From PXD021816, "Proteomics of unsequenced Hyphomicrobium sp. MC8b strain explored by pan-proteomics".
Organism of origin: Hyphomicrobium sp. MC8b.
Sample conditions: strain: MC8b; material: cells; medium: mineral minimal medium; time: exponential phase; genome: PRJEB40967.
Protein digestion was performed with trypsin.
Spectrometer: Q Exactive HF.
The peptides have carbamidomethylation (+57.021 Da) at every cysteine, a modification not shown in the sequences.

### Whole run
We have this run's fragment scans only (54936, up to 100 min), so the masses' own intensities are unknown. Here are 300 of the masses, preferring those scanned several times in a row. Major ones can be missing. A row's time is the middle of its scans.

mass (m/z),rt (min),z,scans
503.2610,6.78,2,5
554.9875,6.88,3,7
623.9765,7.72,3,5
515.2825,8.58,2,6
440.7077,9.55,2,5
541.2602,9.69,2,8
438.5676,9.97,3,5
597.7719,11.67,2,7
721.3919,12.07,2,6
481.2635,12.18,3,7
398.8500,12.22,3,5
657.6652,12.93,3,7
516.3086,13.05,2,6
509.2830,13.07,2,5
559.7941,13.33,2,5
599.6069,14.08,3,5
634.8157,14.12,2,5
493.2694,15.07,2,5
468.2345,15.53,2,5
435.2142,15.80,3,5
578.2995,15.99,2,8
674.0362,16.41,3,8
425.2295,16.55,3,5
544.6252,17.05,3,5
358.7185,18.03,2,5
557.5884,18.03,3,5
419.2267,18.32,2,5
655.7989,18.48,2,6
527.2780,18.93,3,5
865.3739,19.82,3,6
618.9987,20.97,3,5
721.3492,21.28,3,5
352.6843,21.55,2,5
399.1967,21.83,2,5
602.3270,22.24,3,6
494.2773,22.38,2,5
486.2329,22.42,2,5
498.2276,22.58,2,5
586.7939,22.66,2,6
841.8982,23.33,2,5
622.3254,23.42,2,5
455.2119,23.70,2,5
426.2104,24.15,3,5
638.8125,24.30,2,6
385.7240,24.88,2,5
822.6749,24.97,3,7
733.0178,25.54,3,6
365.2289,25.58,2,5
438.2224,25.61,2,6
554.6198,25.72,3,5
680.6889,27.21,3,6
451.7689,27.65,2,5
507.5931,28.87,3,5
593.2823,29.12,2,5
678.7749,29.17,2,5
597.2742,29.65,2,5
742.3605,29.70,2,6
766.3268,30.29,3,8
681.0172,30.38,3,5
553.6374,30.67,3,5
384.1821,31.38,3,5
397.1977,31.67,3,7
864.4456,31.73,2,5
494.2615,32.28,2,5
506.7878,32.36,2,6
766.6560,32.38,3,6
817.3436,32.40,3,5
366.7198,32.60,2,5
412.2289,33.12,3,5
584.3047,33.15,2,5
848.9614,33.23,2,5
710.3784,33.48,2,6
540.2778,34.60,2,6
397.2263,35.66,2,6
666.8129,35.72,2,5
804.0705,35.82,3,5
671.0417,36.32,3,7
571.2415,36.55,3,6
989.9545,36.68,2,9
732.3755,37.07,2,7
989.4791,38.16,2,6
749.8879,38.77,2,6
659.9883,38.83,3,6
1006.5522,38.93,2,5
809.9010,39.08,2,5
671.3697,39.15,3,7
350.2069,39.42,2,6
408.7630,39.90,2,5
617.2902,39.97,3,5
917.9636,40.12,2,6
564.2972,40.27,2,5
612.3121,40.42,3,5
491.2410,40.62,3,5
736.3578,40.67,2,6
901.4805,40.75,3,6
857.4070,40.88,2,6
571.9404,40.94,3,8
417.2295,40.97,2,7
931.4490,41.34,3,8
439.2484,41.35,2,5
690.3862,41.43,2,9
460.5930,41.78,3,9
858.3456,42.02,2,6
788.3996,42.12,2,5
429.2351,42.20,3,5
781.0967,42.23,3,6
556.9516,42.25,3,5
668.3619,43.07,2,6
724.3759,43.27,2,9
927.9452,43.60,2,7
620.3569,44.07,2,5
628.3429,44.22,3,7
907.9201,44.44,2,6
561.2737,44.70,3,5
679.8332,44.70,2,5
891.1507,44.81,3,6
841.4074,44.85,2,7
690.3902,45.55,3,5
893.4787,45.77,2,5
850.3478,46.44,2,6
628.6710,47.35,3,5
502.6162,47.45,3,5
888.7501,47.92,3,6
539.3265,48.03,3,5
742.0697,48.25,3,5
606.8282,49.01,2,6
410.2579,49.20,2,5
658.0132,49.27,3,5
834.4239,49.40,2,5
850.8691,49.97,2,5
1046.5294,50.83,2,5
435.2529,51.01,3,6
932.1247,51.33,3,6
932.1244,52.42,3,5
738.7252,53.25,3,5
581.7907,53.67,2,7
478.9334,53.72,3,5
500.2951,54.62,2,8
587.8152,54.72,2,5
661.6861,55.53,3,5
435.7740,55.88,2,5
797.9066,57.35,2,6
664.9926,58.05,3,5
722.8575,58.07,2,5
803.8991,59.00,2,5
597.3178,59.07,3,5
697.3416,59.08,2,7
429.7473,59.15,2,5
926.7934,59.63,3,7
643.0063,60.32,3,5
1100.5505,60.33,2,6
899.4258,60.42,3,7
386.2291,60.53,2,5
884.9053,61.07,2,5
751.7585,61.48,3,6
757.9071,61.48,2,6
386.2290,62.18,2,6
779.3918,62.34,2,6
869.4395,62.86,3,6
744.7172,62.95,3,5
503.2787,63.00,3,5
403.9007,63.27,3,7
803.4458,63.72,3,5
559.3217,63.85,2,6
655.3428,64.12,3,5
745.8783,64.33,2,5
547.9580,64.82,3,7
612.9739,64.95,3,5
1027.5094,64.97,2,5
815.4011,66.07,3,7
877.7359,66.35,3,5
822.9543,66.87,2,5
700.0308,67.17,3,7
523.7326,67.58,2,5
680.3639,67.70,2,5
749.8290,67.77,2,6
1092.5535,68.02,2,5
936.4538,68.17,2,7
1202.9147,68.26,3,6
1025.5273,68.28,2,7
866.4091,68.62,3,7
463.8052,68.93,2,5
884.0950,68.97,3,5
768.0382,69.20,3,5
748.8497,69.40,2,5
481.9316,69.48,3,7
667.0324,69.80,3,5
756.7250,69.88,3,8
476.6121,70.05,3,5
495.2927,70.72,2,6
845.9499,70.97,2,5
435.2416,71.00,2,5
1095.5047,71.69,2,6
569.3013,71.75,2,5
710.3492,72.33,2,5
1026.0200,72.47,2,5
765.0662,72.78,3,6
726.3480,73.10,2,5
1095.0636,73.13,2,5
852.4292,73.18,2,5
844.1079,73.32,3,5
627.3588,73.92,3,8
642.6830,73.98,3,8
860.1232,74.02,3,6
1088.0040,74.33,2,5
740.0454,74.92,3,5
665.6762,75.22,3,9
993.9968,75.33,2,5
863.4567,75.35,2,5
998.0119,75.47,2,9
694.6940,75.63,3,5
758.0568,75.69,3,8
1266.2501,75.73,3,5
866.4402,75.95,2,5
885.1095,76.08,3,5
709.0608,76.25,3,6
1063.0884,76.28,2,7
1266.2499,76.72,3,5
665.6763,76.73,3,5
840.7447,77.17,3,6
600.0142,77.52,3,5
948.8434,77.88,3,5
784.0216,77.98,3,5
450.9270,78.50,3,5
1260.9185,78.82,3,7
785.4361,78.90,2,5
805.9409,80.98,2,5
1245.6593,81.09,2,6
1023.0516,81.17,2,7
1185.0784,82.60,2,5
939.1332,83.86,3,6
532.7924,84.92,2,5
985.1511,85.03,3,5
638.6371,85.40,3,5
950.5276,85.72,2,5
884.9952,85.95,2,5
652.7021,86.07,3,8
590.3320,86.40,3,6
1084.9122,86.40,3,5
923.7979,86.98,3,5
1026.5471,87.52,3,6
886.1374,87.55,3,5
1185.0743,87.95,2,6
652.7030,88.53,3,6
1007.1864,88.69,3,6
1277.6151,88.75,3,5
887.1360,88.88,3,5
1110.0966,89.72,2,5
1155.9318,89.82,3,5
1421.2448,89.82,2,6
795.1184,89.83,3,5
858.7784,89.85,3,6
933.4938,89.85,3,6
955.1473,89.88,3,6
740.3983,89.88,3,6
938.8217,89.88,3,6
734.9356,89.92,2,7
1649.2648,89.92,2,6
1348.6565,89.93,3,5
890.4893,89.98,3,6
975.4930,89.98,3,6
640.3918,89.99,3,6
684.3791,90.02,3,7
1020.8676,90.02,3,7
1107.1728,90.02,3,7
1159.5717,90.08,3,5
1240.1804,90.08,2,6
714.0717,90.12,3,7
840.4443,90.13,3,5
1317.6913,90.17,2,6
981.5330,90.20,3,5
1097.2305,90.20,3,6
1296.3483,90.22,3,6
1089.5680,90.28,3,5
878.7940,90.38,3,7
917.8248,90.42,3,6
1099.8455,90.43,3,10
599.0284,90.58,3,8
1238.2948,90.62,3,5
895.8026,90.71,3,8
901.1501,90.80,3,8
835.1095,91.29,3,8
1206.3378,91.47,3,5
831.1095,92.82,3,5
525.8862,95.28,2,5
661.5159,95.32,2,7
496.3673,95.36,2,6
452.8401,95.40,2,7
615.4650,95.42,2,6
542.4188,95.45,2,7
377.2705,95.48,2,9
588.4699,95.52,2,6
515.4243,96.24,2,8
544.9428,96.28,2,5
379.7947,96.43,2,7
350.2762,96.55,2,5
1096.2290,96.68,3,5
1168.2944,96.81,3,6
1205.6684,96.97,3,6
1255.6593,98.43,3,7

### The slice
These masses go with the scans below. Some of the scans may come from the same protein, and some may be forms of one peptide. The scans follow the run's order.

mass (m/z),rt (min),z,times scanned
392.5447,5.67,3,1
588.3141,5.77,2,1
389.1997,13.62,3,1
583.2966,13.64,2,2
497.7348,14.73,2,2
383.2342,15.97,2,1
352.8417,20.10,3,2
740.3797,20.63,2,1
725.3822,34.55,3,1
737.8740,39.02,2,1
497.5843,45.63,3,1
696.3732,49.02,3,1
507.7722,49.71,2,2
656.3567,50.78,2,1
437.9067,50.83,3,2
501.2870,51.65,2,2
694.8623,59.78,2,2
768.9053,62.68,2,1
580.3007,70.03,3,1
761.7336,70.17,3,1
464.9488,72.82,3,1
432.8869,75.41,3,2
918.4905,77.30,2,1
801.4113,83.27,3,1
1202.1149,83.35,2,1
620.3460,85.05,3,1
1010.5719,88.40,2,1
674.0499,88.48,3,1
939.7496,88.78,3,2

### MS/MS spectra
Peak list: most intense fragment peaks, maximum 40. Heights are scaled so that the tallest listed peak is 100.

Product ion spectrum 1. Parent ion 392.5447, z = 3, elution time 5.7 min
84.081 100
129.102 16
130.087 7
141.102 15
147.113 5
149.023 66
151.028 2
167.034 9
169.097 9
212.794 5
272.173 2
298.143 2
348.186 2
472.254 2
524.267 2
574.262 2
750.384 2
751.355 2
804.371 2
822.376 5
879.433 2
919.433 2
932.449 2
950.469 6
Assignments: immonium K-NH3 at 84.081; y1-H2O at 129.102; y1-NH3 at 130.087; y9 at 950.469; y1 at 147.113; y7 at 750.384; y9-H2O at 932.449; y4 at 348.186; y8 at 879.433; y10²⁺ at 524.267
First choice: KPAEVRM(+15.99)GSGK [probable, 90%]
Source protein: Large ribosomal subunit protein uL16 (rplP, N0B7F3, Hyphomicrobium denitrificans)

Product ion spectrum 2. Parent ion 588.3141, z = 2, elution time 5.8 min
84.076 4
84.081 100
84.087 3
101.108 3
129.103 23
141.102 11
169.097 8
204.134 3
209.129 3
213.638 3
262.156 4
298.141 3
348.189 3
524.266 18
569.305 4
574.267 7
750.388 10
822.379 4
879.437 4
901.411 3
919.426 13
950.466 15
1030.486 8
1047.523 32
Same neutral mass as scan 1, in a different charge state and at about the same time. Recurring here: scan 1's y4, y7, y8, y9 and y10²⁺.
Assignments: immonium K-NH3 at 84.081; y10 at 1047.523; y1-H2O at 129.103; y10²⁺ at 524.266; y9 at 950.466; y7 at 750.388; y10-NH3 at 1030.486; y8 at 879.437; b2-NH3 at 209.129; a1 at 101.108; y4 at 348.189; int. PAE at 298.141; y2 at 204.134
First choice: KPAEVRM(+15.99)GSGK [secure, 99%]
Source protein: Large ribosomal subunit protein uL16 (rplP, N0B7F3, Hyphomicrobium denitrificans)

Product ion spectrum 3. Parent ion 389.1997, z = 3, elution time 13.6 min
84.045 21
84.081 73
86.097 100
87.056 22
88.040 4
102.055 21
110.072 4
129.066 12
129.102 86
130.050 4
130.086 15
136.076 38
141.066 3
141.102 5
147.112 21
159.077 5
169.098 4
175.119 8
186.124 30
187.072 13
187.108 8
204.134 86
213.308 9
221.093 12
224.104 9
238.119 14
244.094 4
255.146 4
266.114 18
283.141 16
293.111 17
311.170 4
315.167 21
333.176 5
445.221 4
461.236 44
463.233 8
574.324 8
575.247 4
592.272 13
Assignments: immonium L/I at 86.097; y1-H2O at 129.102; y2 at 204.134; immonium K-NH3 at 84.081; y5 at 461.236; immonium Y at 136.076; y2-H2O at 186.124; a1 at 87.056; immonium E at 102.055; immonium E-H2O at 84.045; y1 at 147.112; y3-H2O at 315.167; int. YE at 293.111; b3-NH3 at 283.141; y1-NH3 at 130.086; int. GE at 187.072; b5 at 592.272; int. AG at 129.066; b4 at 463.233; y6 at 574.324; y2-NH3 at 187.108; y3 at 333.176; int. GE-CO at 159.077; b4-H2O at 445.221; int. GEG at 244.094; b5-NH3 at 575.247
First choice: NGKYELAGEGK [secure, 99%]

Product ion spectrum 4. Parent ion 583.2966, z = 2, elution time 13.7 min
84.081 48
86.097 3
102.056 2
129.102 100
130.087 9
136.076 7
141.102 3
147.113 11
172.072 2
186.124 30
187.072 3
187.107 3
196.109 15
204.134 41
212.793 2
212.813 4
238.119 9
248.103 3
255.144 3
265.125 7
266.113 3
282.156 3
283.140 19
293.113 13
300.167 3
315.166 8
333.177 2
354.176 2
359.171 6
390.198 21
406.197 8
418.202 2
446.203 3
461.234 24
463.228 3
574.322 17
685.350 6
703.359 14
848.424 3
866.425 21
Same neutral mass as scan 3, at another charge and at about the same time. The peaks in common include that scan's b4, y1, y2, y3, y5 and y6.
Assignments: y1-H2O at 129.102; immonium K-NH3 at 84.081; y2 at 204.134; y2-H2O at 186.124; y5 at 461.234; y4 at 390.198; y8 at 866.425; b3-NH3 at 283.140; y6 at 574.322; y7 at 703.359; int. YE at 293.113; y1 at 147.113; y1-NH3 at 130.087; y3-H2O at 315.166; int. YEL at 406.197; immonium Y at 136.076; y7-H2O at 685.350; b4-NH3 at 446.203; b4 at 463.228; b3 at 300.167; immonium L/I at 86.097; b3-H2O at 282.156; y2-NH3 at 187.107; int. GE at 187.072; y8-H2O at 848.424; b2 at 172.072; y3 at 333.177; immonium E at 102.056
First choice: NGKYELAGEGK [secure, 99%]

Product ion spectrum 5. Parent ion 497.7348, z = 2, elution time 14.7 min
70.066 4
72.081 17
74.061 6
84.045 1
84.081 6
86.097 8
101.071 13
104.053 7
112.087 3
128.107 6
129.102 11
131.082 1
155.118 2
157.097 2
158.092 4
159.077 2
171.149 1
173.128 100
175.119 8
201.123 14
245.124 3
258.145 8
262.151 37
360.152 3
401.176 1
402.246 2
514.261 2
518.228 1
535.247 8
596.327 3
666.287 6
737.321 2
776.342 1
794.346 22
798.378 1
Assignments: nothing assigned
First choice: unassigned

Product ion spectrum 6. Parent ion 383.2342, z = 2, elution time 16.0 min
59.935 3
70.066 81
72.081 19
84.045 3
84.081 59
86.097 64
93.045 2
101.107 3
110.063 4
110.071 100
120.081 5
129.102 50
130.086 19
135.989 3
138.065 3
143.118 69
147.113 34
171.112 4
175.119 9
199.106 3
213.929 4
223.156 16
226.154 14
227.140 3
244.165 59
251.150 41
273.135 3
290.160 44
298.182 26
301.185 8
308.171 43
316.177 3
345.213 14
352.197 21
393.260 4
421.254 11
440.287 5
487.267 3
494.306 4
Assignments: immonium H at 110.071; immonium P at 70.066; a2 at 143.118; immonium L/I at 86.097; y2 at 244.165; immonium K-NH3 at 84.081; y1-H2O at 129.102; b3-H2O at 290.160; b3 at 308.171; int. LH at 251.150; y1 at 147.113; y5²⁺ at 298.182; int. HLT at 352.197; y1-NH3 at 130.086; int. LH-CO at 223.156; y2-H2O at 226.154; y3 at 345.213; b4 at 421.254; y4-H2O at 440.287; b2 at 171.112; a4 at 393.260; immonium K at 101.107; y2-NH3 at 227.140; int. TP at 199.106
First choice: GLHLTPK [secure, 98%]
Source protein: MarR family transcriptional regulator (HYPDE_30283, N0BB21, Hyphomicrobium denitrificans)

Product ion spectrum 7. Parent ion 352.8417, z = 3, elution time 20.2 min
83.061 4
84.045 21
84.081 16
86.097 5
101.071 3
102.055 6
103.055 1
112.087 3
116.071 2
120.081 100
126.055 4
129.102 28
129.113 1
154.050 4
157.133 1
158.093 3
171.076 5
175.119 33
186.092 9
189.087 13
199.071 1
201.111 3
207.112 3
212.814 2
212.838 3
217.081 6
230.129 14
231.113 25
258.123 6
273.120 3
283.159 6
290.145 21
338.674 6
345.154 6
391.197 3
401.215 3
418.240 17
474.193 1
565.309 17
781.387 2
Assignments: immonium F at 120.081; y1 at 175.119; immonium E-H2O at 84.045; y2 at 290.145; y3 at 418.240; immonium K-NH3 at 84.081; immonium E at 102.055; b2-H2O at 258.123; y3-NH3 at 401.215; y1-NH3 at 158.093; y2-NH3 at 273.120; immonium R-NH3 at 112.087; y6²⁺ at 391.197; y3-NH3²⁺ at 201.111; a1 at 101.071; y6 at 781.387; immonium R at 129.113
First choice: QFAEYKDR [favoured, 75%]
Source protein: Transcription termination/antitermination protein NusA (nusA, N0BCN7, Hyphomicrobium denitrificans), if the peptide is right

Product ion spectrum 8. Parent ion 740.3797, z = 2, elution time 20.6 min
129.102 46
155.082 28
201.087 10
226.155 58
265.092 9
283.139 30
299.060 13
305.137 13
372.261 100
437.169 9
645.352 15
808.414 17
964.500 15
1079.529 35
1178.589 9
Assignments: y3 at 372.261; int. PK at 226.155; y1-H2O at 129.102; y10 at 1079.529; b3-H2O at 283.139; b2-H2O at 155.082; y7 at 808.414; y9 at 964.500; y6 at 645.352; y11 at 1178.589
First choice: ATQVDGVYSADPKK selected as M+1 [probable, 90%]
Source protein: Uridylate kinase (pyrH, N0B1X8, Hyphomicrobium denitrificans)

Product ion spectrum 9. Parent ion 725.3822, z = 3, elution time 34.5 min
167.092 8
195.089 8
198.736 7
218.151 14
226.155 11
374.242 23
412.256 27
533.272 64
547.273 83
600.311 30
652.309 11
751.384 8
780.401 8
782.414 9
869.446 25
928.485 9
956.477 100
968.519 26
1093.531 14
Assignments: b10 at 956.477; b11²⁺ at 547.273; b6 at 600.311; y10 at 968.519; y9 at 869.446; y4 at 374.242; b11 at 1093.531; y2 at 218.151; a10 at 928.485; y8 at 782.414; int. GH at 195.089; int. GH-CO at 167.092
First choice: SLRAGDELGGHIVSGHVDGVAK [probable, 90%]
Source protein: Riboflavin synthase (SAMN04488557_1925, A0A1I7NF82, Hyphomicrobium facile)

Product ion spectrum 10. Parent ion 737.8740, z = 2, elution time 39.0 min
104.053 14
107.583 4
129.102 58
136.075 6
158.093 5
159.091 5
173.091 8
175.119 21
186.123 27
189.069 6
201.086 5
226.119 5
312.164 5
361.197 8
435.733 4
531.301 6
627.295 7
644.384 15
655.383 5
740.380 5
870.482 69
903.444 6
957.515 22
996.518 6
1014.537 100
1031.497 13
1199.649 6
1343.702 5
Assignments: y9 at 1014.537; y7 at 870.482; int. GK at 186.123; y8 at 957.515; y1 at 175.119; y5 at 644.384; immonium M at 104.053; y11 at 1199.649; y9-H2O at 996.518; b2 at 189.069; y4 at 531.301; immonium W at 159.091; y1-NH3 at 158.093; y13 at 1343.702
First choice: MGSGKGSPELWVAR [secure, 99%]
Source protein: Large ribosomal subunit protein uL16 (rplP, N0B7F3, Hyphomicrobium denitrificans)

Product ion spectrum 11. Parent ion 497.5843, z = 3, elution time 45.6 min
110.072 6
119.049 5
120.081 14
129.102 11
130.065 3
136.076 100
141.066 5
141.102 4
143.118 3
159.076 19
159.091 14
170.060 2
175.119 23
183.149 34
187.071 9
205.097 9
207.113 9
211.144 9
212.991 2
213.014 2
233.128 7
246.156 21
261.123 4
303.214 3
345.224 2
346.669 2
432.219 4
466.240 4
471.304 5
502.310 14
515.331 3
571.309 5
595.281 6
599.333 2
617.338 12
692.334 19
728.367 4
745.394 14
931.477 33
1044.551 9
Assignments: immonium Y at 136.076; int. PI-CO at 183.149; y7 at 931.477; y1 at 175.119; a2 at 159.076; immonium W at 159.091; y6 at 745.394; y4 at 502.310; y5 at 617.338; b2 at 187.071; int. PI at 211.144; y8 at 1044.551; int. YP-CO at 233.128; y9²⁺ at 571.309; int. YP at 261.123; y6-NH3 at 728.367; y7²⁺ at 466.240; y2 at 303.214; y5-H2O at 599.333
First choice: DAYPIWQDAQKR [secure, 99%]
Source protein: MarR family transcriptional regulator (HYPDE_30283, N0BB21, Hyphomicrobium denitrificans)

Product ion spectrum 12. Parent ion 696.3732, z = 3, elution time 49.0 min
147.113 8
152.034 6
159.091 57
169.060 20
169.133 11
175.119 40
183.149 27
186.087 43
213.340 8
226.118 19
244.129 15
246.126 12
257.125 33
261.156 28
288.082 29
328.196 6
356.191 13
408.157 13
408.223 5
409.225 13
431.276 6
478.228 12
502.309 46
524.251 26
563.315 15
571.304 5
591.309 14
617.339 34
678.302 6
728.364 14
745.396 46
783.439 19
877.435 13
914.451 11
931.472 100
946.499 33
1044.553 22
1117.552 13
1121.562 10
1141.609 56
Compared with scan 11, the neutral mass is about 596.37 Da heavier. The peaks in common include that scan's y1, y4, y5, y6, y7, y8 and y9²⁺. Moved by the same mass: that scan's b2 to 783.439 (b8 here).
Assignments: y7 at 931.472; immonium W at 159.091; y9 at 1141.609; y4 at 502.309; y6 at 745.396; b2 at 186.087; y1 at 175.119; y5 at 617.339; b3 at 257.125; b9 at 946.499; y8 at 1044.553; b2-NH3 at 169.060; b8 at 783.439; int. KD at 244.129; y6-NH3 at 728.364; b4 at 356.191; int. KDAY at 478.228; y7-NH3 at 914.451; y3 at 431.276; a4 at 328.196; y9²⁺ at 571.304
First choice: GQAVLKDAYPIWQDAQKR [secure, 99%]
Source protein: MarR family transcriptional regulator (HYPDE_30283, N0BB21, Hyphomicrobium denitrificans)

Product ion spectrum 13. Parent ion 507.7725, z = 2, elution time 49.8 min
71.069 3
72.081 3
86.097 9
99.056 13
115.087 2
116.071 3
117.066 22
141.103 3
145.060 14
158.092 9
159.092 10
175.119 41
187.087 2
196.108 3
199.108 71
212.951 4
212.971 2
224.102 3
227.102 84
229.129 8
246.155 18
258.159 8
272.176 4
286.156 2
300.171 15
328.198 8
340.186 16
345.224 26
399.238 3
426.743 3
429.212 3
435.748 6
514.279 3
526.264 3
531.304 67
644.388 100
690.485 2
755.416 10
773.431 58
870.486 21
Against scan 10, the neutral mass is about 460.20 Da lighter. Recurring here: scan 10's y1, y4, y5 and y7.
Assignments: y5 at 644.388; int. PE at 227.102; int. PE-CO at 199.108; y4 at 531.304; y6 at 773.431; y1 at 175.119; y3 at 345.224; a2 at 117.066; y7 at 870.486; y2 at 246.155; int. PEL at 340.186; int. LW at 300.171; b2 at 145.060; y6-H2O at 755.416; immonium W at 159.092; immonium L/I at 86.097; y1-NH3 at 158.092; y2-NH3 at 229.129; int. WV-CO at 258.159; y3-NH3 at 328.198; y7²⁺ at 435.748; int. LW-CO at 272.176; int. LWV at 399.238; y4-NH3 at 514.279; b3-H2O at 224.102; int. PELW at 526.264; int. ELW at 429.212; immonium V at 72.081; y7-H2O²⁺ at 426.743; int. WV at 286.156
First choice: GSPELWVAR [secure, 99%]
Source protein: Large ribosomal subunit protein uL16 (rplP, N0B7F3, Hyphomicrobium denitrificans)

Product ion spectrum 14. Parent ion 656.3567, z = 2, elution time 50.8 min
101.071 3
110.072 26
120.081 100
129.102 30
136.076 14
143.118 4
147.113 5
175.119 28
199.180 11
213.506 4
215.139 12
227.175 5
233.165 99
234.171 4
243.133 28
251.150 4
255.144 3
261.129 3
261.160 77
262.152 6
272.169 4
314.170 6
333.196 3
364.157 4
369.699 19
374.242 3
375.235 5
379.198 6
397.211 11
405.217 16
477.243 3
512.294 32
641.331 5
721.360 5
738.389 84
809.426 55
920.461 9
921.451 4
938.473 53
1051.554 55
Assignments: immonium F at 120.081; a2 at 233.165; y6 at 738.389; b2 at 261.160; y7 at 809.426; y9 at 1051.554; y8 at 938.473; y4 at 512.294; int. LE at 243.133; y1 at 175.119; immonium H at 110.072; y6²⁺ at 369.699; y7²⁺ at 405.217; int. LE-CO at 215.139; int. LL-CO at 199.180; y8-H2O at 920.461; int. LEA at 314.170; y2 at 262.152; y6-NH3 at 721.360; int. LL at 227.175; y3 at 375.235; y5 at 641.331; int. HL at 251.150; b3 at 374.242; int. PEHL at 477.243
First choice: FLLEAPEHLSR [secure, 99%]
Source protein: Riboflavin synthase (SAMN04488557_1925, A0A1I7NF82, Hyphomicrobium facile)

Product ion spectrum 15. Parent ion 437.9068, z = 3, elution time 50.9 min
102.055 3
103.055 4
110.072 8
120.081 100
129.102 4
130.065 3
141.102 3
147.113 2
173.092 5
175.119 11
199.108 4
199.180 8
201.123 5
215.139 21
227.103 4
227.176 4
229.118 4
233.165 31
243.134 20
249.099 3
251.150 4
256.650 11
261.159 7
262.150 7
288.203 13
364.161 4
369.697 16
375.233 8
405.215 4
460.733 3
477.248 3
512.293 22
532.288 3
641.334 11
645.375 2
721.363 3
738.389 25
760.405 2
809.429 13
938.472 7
Same neutral mass as scan 14, in a different charge state and at about the same time. Shared peaks include that scan's y3, y4, y5, y6, y6²⁺, y7, y7²⁺ and y8.
Assignments: immonium F at 120.081; a2 at 233.165; y6 at 738.389; y4 at 512.293; int. LE-CO at 215.139; int. LE at 243.134; y6²⁺ at 369.697; y7 at 809.429; y1 at 175.119; y4²⁺ at 256.650; y5 at 641.334; y3 at 375.233; immonium H at 110.072; int. LL-CO at 199.180; b2 at 261.159; y2 at 262.150; y8 at 938.472; int. LS at 201.123; y7²⁺ at 405.215; int. PE at 227.103; int. PE-CO at 199.108; int. PEH at 364.161; int. HL at 251.150; int. LL at 227.176; int. PEHL at 477.248; immonium E at 102.055; y6-NH3 at 721.363; y8-H2O²⁺ at 460.733
First choice: FLLEAPEHLSR [secure, 99%]
Source protein: Riboflavin synthase (SAMN04488557_1925, A0A1I7NF82, Hyphomicrobium facile)

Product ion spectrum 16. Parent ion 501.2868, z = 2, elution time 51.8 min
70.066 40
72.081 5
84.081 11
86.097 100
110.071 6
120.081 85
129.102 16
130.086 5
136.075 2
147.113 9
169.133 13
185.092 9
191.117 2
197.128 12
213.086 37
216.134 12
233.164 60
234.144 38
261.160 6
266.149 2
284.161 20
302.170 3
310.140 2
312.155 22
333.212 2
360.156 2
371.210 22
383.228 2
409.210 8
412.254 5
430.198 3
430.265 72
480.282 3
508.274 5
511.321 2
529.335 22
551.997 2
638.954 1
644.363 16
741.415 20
Assignments: immonium L/I at 86.097; immonium F at 120.081; y4 at 430.265; a2 at 233.164; immonium P at 70.066; y2 at 234.144; int. PD at 213.086; int. PDV at 312.155; y7²⁺ at 371.210; y5 at 529.335; int. PVS at 284.161; y7 at 741.415; y1-H2O at 129.102; y6 at 644.363; int. VP-CO at 169.133; int. VP at 197.128; y2-H2O at 216.134; immonium K-NH3 at 84.081; int. PD-CO at 185.092; y1 at 147.113; int. PDVP at 409.210; b2 at 261.160; immonium V at 72.081; int. PDVPV at 508.274; y1-NH3 at 130.086; y4-H2O at 412.254; y5-H2O at 511.321; int. PVS-H2O at 266.149; y3 at 333.212; int. FPD at 360.156; int. VPVS at 383.228
First choice: IFPDVPVSK [secure, 99%]
Source protein: Large ribosomal subunit protein uL16 (rplP, N0B7F3, Hyphomicrobium denitrificans)

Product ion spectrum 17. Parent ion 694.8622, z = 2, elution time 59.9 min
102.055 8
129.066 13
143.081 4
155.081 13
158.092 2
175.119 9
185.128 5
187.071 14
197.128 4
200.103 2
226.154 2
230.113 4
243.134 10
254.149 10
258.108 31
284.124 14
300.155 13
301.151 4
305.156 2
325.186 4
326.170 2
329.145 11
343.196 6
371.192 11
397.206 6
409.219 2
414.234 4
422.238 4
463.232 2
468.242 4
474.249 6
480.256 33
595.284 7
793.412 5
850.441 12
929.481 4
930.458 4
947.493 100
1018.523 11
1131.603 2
Assignments: y8 at 947.493; b2 at 258.108; y9 at 1018.523; b3 at 371.192; int. IE at 243.134; y1 at 175.119; a1 at 102.055; y8²⁺ at 474.249; a3 at 343.196; int. IA at 185.128; y8-NH3 at 930.458; a2 at 230.113; y8-H2O at 929.481; y10 at 1131.603; y1-NH3 at 158.092
First choice: EQIAESARIESR [uncertain, 55%]

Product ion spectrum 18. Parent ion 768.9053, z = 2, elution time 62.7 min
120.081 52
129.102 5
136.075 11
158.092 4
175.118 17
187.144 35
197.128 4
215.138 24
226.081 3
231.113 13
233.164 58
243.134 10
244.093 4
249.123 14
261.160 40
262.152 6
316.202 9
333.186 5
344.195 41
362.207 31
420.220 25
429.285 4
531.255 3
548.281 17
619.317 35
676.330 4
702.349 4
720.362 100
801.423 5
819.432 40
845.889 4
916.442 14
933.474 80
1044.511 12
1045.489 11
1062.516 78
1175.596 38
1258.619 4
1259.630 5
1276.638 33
Assignments: nothing assigned
First choice: no confident match

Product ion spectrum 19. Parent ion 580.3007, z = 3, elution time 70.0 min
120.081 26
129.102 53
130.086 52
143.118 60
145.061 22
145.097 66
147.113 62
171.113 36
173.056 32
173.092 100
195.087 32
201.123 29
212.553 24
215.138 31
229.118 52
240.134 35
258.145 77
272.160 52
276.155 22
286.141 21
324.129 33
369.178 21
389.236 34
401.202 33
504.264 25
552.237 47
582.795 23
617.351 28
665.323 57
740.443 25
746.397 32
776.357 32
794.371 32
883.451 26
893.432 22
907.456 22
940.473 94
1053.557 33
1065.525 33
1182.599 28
Assignments: int. TA at 173.092; y8 at 940.473; a3 at 258.145; int. TA-CO at 145.097; y1 at 147.113; int. GI-CO at 143.118; y1-H2O at 129.102; int. GIT at 272.160; int. VE at 229.118; y1-NH3 at 130.086; int. GI at 171.113; y3 at 389.236; y9 at 1053.557; int. GHE at 324.129; int. TAVE at 401.202; b2 at 173.056; int. GH at 195.087; y6 at 746.397; int. IT at 215.138; int. VE-CO at 201.123; y10 at 1182.599; y5 at 617.351; y7 at 883.451; y4 at 504.264; y10-H2O²⁺ at 582.795; y2 at 276.155; a2 at 145.061; b3 at 286.141; b4-H2O at 369.178
First choice: DGITAVEIGHELDIEK [secure, 99%]
Source protein: MarR family transcriptional regulator (HYPDE_30283, N0BB21, Hyphomicrobium denitrificans)

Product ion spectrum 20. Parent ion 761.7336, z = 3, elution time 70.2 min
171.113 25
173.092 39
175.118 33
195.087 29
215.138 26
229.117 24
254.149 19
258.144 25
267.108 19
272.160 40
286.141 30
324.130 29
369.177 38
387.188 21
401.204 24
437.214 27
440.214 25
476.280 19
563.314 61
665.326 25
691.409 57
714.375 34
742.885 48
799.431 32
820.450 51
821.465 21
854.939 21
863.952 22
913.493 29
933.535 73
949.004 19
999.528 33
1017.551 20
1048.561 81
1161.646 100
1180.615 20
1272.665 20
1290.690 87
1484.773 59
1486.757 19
Compared with scan 19, the neutral mass is about 544.30 Da heavier. The peaks in common include scan 19's b3. Shifted by that mass: scan 19's y1 to 691.409 (y6 here), y2 to 820.450 (y7 here), y3 to 933.535 (y8 here), y4 to 1048.561 (y9 here), y5 to 1161.646 (y10 here).
Assignments: y10 at 1161.646; y11 at 1290.690; y9 at 1048.561; y8 at 933.535; y5 at 563.314; y13 at 1484.773; y6 at 691.409; y7 at 820.450; y13²⁺ at 742.885; int. GIT at 272.160; int. TA at 173.092; b4-H2O at 369.177; y12²⁺ at 714.375; y18²⁺ at 999.528; y1 at 175.118; b3 at 286.141; y16²⁺ at 913.493; int. GHE at 324.130; int. GH at 195.087; int. EIGH at 437.214; int. IT at 215.138; b5-H2O at 440.214; a3 at 258.144; int. GI at 171.113; int. VE at 229.117; int. TAVE at 401.204; y15²⁺ at 863.952; b4 at 387.188; y15-H2O²⁺ at 854.939; int. GIT-H2O at 254.149; y4 at 476.280; int. HE at 267.108; y17²⁺ at 949.004
First choice: DGITAVEIGHELDIEKSTLSR [secure, 99%]
Source protein: MarR family transcriptional regulator (HYPDE_30283, N0BB21, Hyphomicrobium denitrificans)

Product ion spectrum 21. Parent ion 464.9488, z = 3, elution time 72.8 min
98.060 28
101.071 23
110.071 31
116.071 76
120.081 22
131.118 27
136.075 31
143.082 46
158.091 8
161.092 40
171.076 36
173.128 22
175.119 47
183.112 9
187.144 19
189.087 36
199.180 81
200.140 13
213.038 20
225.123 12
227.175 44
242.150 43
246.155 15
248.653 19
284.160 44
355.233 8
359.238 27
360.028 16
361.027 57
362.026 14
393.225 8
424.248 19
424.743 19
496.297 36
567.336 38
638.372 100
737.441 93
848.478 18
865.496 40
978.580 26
Assignments: y6 at 638.372; y7 at 737.441; int. LL-CO at 199.180; y1 at 175.119; int. AA at 143.082; int. LL at 227.175; b3-H2O at 284.160; int. LQ at 242.150; a2 at 161.092; y8 at 865.496; y5 at 567.336; b2-H2O at 171.076; y4 at 496.297; b2 at 189.087; immonium H at 110.071; y3 at 359.238; y9 at 978.580; immonium Q at 101.071; y8-NH3²⁺ at 424.743; y4²⁺ at 248.653; y8-NH3 at 848.478; y2 at 246.155; int. AAHL at 393.225; y1-NH3 at 158.091; int. LLQ at 355.233
First choice: STLLLQVAAHLAR [secure, 99%]
Source protein: DNA repair protein RadA (radA, N0B447, Hyphomicrobium denitrificans)

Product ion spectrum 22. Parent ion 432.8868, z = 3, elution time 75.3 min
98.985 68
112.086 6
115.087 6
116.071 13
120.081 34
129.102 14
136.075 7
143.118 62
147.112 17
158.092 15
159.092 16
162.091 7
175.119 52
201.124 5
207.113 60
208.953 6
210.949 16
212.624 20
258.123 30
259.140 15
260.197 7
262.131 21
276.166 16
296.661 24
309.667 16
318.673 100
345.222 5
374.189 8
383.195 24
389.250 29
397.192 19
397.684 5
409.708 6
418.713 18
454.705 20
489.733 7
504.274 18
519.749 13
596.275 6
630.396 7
Assignments: nothing assigned
First choice: none found

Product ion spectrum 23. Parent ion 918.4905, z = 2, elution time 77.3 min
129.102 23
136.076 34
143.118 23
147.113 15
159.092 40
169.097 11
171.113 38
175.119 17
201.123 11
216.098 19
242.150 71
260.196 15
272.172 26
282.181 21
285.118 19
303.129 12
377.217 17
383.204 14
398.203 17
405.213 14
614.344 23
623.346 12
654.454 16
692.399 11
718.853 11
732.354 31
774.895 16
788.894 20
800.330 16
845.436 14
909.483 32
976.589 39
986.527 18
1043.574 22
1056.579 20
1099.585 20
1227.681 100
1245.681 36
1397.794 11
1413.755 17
Assignments: nothing assigned
First choice: not identified

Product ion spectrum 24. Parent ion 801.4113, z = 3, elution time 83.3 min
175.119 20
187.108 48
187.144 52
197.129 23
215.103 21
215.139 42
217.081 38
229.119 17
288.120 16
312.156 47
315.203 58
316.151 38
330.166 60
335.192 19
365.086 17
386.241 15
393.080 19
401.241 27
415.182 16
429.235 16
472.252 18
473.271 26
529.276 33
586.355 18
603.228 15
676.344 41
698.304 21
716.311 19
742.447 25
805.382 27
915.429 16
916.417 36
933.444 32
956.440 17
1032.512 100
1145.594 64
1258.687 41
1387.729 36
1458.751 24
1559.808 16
Assignments: y9 at 1032.512; y10 at 1145.594; b3 at 330.166; a2 at 187.144; int. DV-CO at 187.108; b3-H2O at 312.156; b2 at 215.139; y6 at 676.344; y11 at 1258.687; int. TDV at 316.151; int. TD at 217.081; y8-NH3 at 916.417; y12 at 1387.729; y5 at 529.276; y8 at 933.444; a4 at 401.241; y7 at 805.382; y13 at 1458.751; b2-H2O at 197.129; int. DV at 215.103; y3 at 335.192; y4 at 472.252; int. LD at 229.119; y8-H2O at 915.429; b4 at 429.235; y14 at 1559.808; int. LDAD at 415.182; int. ADT at 288.120
First choice: ITDVLDADTAELIVQEFGHTSK [secure, 99%]

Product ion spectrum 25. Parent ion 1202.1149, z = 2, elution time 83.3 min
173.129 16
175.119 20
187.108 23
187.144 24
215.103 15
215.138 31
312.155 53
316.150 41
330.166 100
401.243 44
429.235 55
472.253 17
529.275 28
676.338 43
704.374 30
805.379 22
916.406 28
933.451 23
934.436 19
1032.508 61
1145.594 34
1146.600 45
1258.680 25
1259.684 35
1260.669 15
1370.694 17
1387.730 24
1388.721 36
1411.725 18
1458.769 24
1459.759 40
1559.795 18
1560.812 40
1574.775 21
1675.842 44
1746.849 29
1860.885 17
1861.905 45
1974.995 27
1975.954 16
Assignments: b3 at 330.166; y9 at 1032.508; b4 at 429.235; b3-H2O at 312.155; y10 isotope at 1146.600; a4 at 401.243; y6 at 676.338; int. TDV at 316.150; y12 isotope at 1388.721; y11 isotope at 1259.684; y10 at 1145.594; b2 at 215.138; y5 at 529.275; y8-NH3 at 916.406; y11 at 1258.680; y13 at 1458.769; a2 at 187.144; y12 at 1387.730; int. DV-CO at 187.108; y8 at 933.451; y7 at 805.379; y14 at 1559.795; y4 at 472.253; b13 at 1370.694; y17 at 1860.885; int. DV at 215.103
First choice: ITDVLDADTAELIVQEFGHTSK selected as M+1 [secure, 99%]

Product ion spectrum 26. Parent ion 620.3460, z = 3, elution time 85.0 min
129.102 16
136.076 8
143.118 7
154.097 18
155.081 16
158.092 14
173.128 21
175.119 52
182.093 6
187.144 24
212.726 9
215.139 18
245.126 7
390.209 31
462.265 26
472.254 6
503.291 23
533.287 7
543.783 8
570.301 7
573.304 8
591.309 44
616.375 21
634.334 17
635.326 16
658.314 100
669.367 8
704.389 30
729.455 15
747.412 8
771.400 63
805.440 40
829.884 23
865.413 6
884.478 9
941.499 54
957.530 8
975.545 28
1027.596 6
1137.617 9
Assignments: b6 at 658.314; b7 at 771.400; b9 at 941.499; y1 at 175.119; y5 at 591.309; y7 at 805.440; y6 at 704.389; y9 at 975.545; y4 at 462.265; int. LT-CO at 187.144; int. LT at 215.139; y1-NH3 at 158.092; b11-H2O at 1137.617; b8 at 884.478; y9-H2O at 957.530; y5-H2O at 573.304; y2-NH3 at 245.126; b4 at 472.254
First choice: RSDIADLLGLTIETVSR [secure, 99%]
Source protein: CRP/FNR family transcriptional regulator, anaerobic regulatory protein (SAMN04488557_1400, A0A1I7N5X9, Hyphomicrobium facile)

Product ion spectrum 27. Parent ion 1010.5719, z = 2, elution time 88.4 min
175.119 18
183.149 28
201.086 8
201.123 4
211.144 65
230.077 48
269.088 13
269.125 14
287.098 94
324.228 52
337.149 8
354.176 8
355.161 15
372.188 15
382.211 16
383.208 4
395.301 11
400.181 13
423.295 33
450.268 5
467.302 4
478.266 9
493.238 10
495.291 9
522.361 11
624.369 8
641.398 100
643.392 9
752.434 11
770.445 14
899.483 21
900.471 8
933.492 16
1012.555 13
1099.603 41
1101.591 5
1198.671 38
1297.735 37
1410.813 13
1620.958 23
Assignments: y6 at 641.398; b3 at 287.098; int. LP at 211.144; int. LPL at 324.228; b2 at 230.077; y10 at 1099.603; y11 at 1198.671; y12 at 1297.735; int. PLIV at 423.295; int. LP-CO at 183.149; y15 at 1620.958; y8 at 899.483; int. NGLP at 382.211; a4 at 372.188; int. PGN at 269.125; y7 at 770.445; y13 at 1410.813; b3-H2O at 269.088; b4 at 400.181; int. PLIVV at 522.361; y7-H2O at 752.434; int. PGNLL at 495.291; y6-NH3 at 624.369; int. SI at 201.123
First choice: DNGLPLIVVSIEEPGNLLK [secure, 99%]
Source protein: Uridylate kinase (pyrH, N0B1X8, Hyphomicrobium denitrificans)

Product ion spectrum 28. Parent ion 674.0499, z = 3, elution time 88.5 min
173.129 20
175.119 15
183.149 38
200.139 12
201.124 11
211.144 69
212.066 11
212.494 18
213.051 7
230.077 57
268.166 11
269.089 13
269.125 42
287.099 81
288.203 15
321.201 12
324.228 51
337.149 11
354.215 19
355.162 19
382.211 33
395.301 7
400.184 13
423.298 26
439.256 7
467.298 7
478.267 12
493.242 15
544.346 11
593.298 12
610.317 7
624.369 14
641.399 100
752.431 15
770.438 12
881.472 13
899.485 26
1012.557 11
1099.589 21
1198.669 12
Same neutral mass as scan 27, in a different charge state and at about the same time. The peaks in common include scan 27's b2, b3, b4, y6, y7, y8, y10 and y11.
Assignments: y6 at 641.399; b3 at 287.099; int. LP at 211.144; b2 at 230.077; int. LPL at 324.228; int. PGN at 269.125; int. LP-CO at 183.149; int. NGLP at 382.211; int. PLIV at 423.298; y8 at 899.485; y10 at 1099.589; int. SI-CO at 173.129; y7-H2O at 752.431; y6-NH3 at 624.369; b4 at 400.184; y8-H2O at 881.472; b3-H2O at 269.089; b6-NH3 at 593.298; y11 at 1198.669; y6²⁺ at 321.201; y7 at 770.438; int. SI at 201.124; y9 at 1012.557; int. GLP at 268.166; b2-H2O at 212.066; y5 at 544.346; b2-NH3 at 213.051; b6 at 610.317
First choice: DNGLPLIVVSIEEPGNLLK [secure, 99%]
Source protein: Uridylate kinase (pyrH, N0B1X8, Hyphomicrobium denitrificans)

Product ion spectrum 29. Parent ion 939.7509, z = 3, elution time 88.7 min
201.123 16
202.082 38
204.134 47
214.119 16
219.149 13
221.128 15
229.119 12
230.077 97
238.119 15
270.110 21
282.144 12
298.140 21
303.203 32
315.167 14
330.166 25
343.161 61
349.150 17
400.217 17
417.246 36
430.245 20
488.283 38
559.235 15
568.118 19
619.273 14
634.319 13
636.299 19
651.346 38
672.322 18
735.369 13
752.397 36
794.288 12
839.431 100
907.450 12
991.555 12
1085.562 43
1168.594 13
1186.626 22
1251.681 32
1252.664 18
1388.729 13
Assignments: nothing assigned
First choice: unknown

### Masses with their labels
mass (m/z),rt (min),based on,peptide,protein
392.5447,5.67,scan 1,KPAEVRM(+15.99)GSGK,rplP
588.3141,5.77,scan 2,KPAEVRM(+15.99)GSGK,rplP
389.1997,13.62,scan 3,NGKYELAGEGK,-
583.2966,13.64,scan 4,NGKYELAGEGK,-
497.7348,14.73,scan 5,unknown,-
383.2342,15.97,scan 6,GLHLTPK,MarR family transcriptional regulator (N0BB21)
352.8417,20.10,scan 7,QFAEYKDR (uncertain),"nusA, if the peptide is right"
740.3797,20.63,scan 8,ATQVDGVYSADPKK selected as M+1,pyrH
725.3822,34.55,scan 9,SLRAGDELGGHIVSGHVDGVAK,Riboflavin synthase (A0A1I7NF82)
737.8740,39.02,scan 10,MGSGKGSPELWVAR,rplP
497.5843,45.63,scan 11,DAYPIWQDAQKR,MarR family transcriptional regulator (N0BB21)
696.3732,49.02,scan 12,GQAVLKDAYPIWQDAQKR,MarR family transcriptional regulator (N0BB21)
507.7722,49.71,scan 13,GSPELWVAR,rplP
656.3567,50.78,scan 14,FLLEAPEHLSR,Riboflavin synthase (A0A1I7NF82)
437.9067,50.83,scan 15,FLLEAPEHLSR,Riboflavin synthase (A0A1I7NF82)
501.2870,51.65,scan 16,IFPDVPVSK,rplP
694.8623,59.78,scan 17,EQIAESARIESR (uncertain),-
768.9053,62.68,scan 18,unknown,-
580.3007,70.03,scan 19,DGITAVEIGHELDIEK,MarR family transcriptional regulator (N0BB21)
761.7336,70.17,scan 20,DGITAVEIGHELDIEKSTLSR,MarR family transcriptional regulator (N0BB21)
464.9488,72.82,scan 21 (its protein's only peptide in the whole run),STLLLQVAAHLAR,radA (rests on one peptide)
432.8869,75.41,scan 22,unknown,-
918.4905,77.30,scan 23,unknown,-
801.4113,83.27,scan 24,ITDVLDADTAELIVQEFGHTSK,-
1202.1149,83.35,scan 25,ITDVLDADTAELIVQEFGHTSK selected as M+1,-
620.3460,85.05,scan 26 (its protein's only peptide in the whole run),RSDIADLLGLTIETVSR,"CRP/FNR family transcriptional regulator, anaerobic regulatory protein (A0A1I7N5X9) (rests on one peptide)"
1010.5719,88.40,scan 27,DNGLPLIVVSIEEPGNLLK,pyrH
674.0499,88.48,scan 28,DNGLPLIVVSIEEPGNLLK,pyrH
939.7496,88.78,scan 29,unknown,-

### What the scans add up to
- Scans 1, 2, 10, 13 and 16: 4 peptides of Large ribosomal subunit protein uL16 (rplP, N0B7F3, Hyphomicrobium denitrificans). These scans cover residues 68-96 of its 136 residues.
- Scans 6, 11, 12, 19 and 20: 5 peptides of MarR family transcriptional regulator (HYPDE_30283, N0BB21, Hyphomicrobium denitrificans). These scans cover residues 68-88 and 111-135 of its 161 residues.
- Scans 8, 27 and 28: 2 peptides of Uridylate kinase (pyrH, N0B1X8, Hyphomicrobium denitrificans). These scans cover residues 165-178 and 211-229 of its 244 residues.
- Scans 9, 14 and 15: 2 peptides of Riboflavin synthase (SAMN04488557_1925, A0A1I7NF82, Hyphomicrobium facile). These scans cover residues 86-107 and 120-130 of its 197 residues.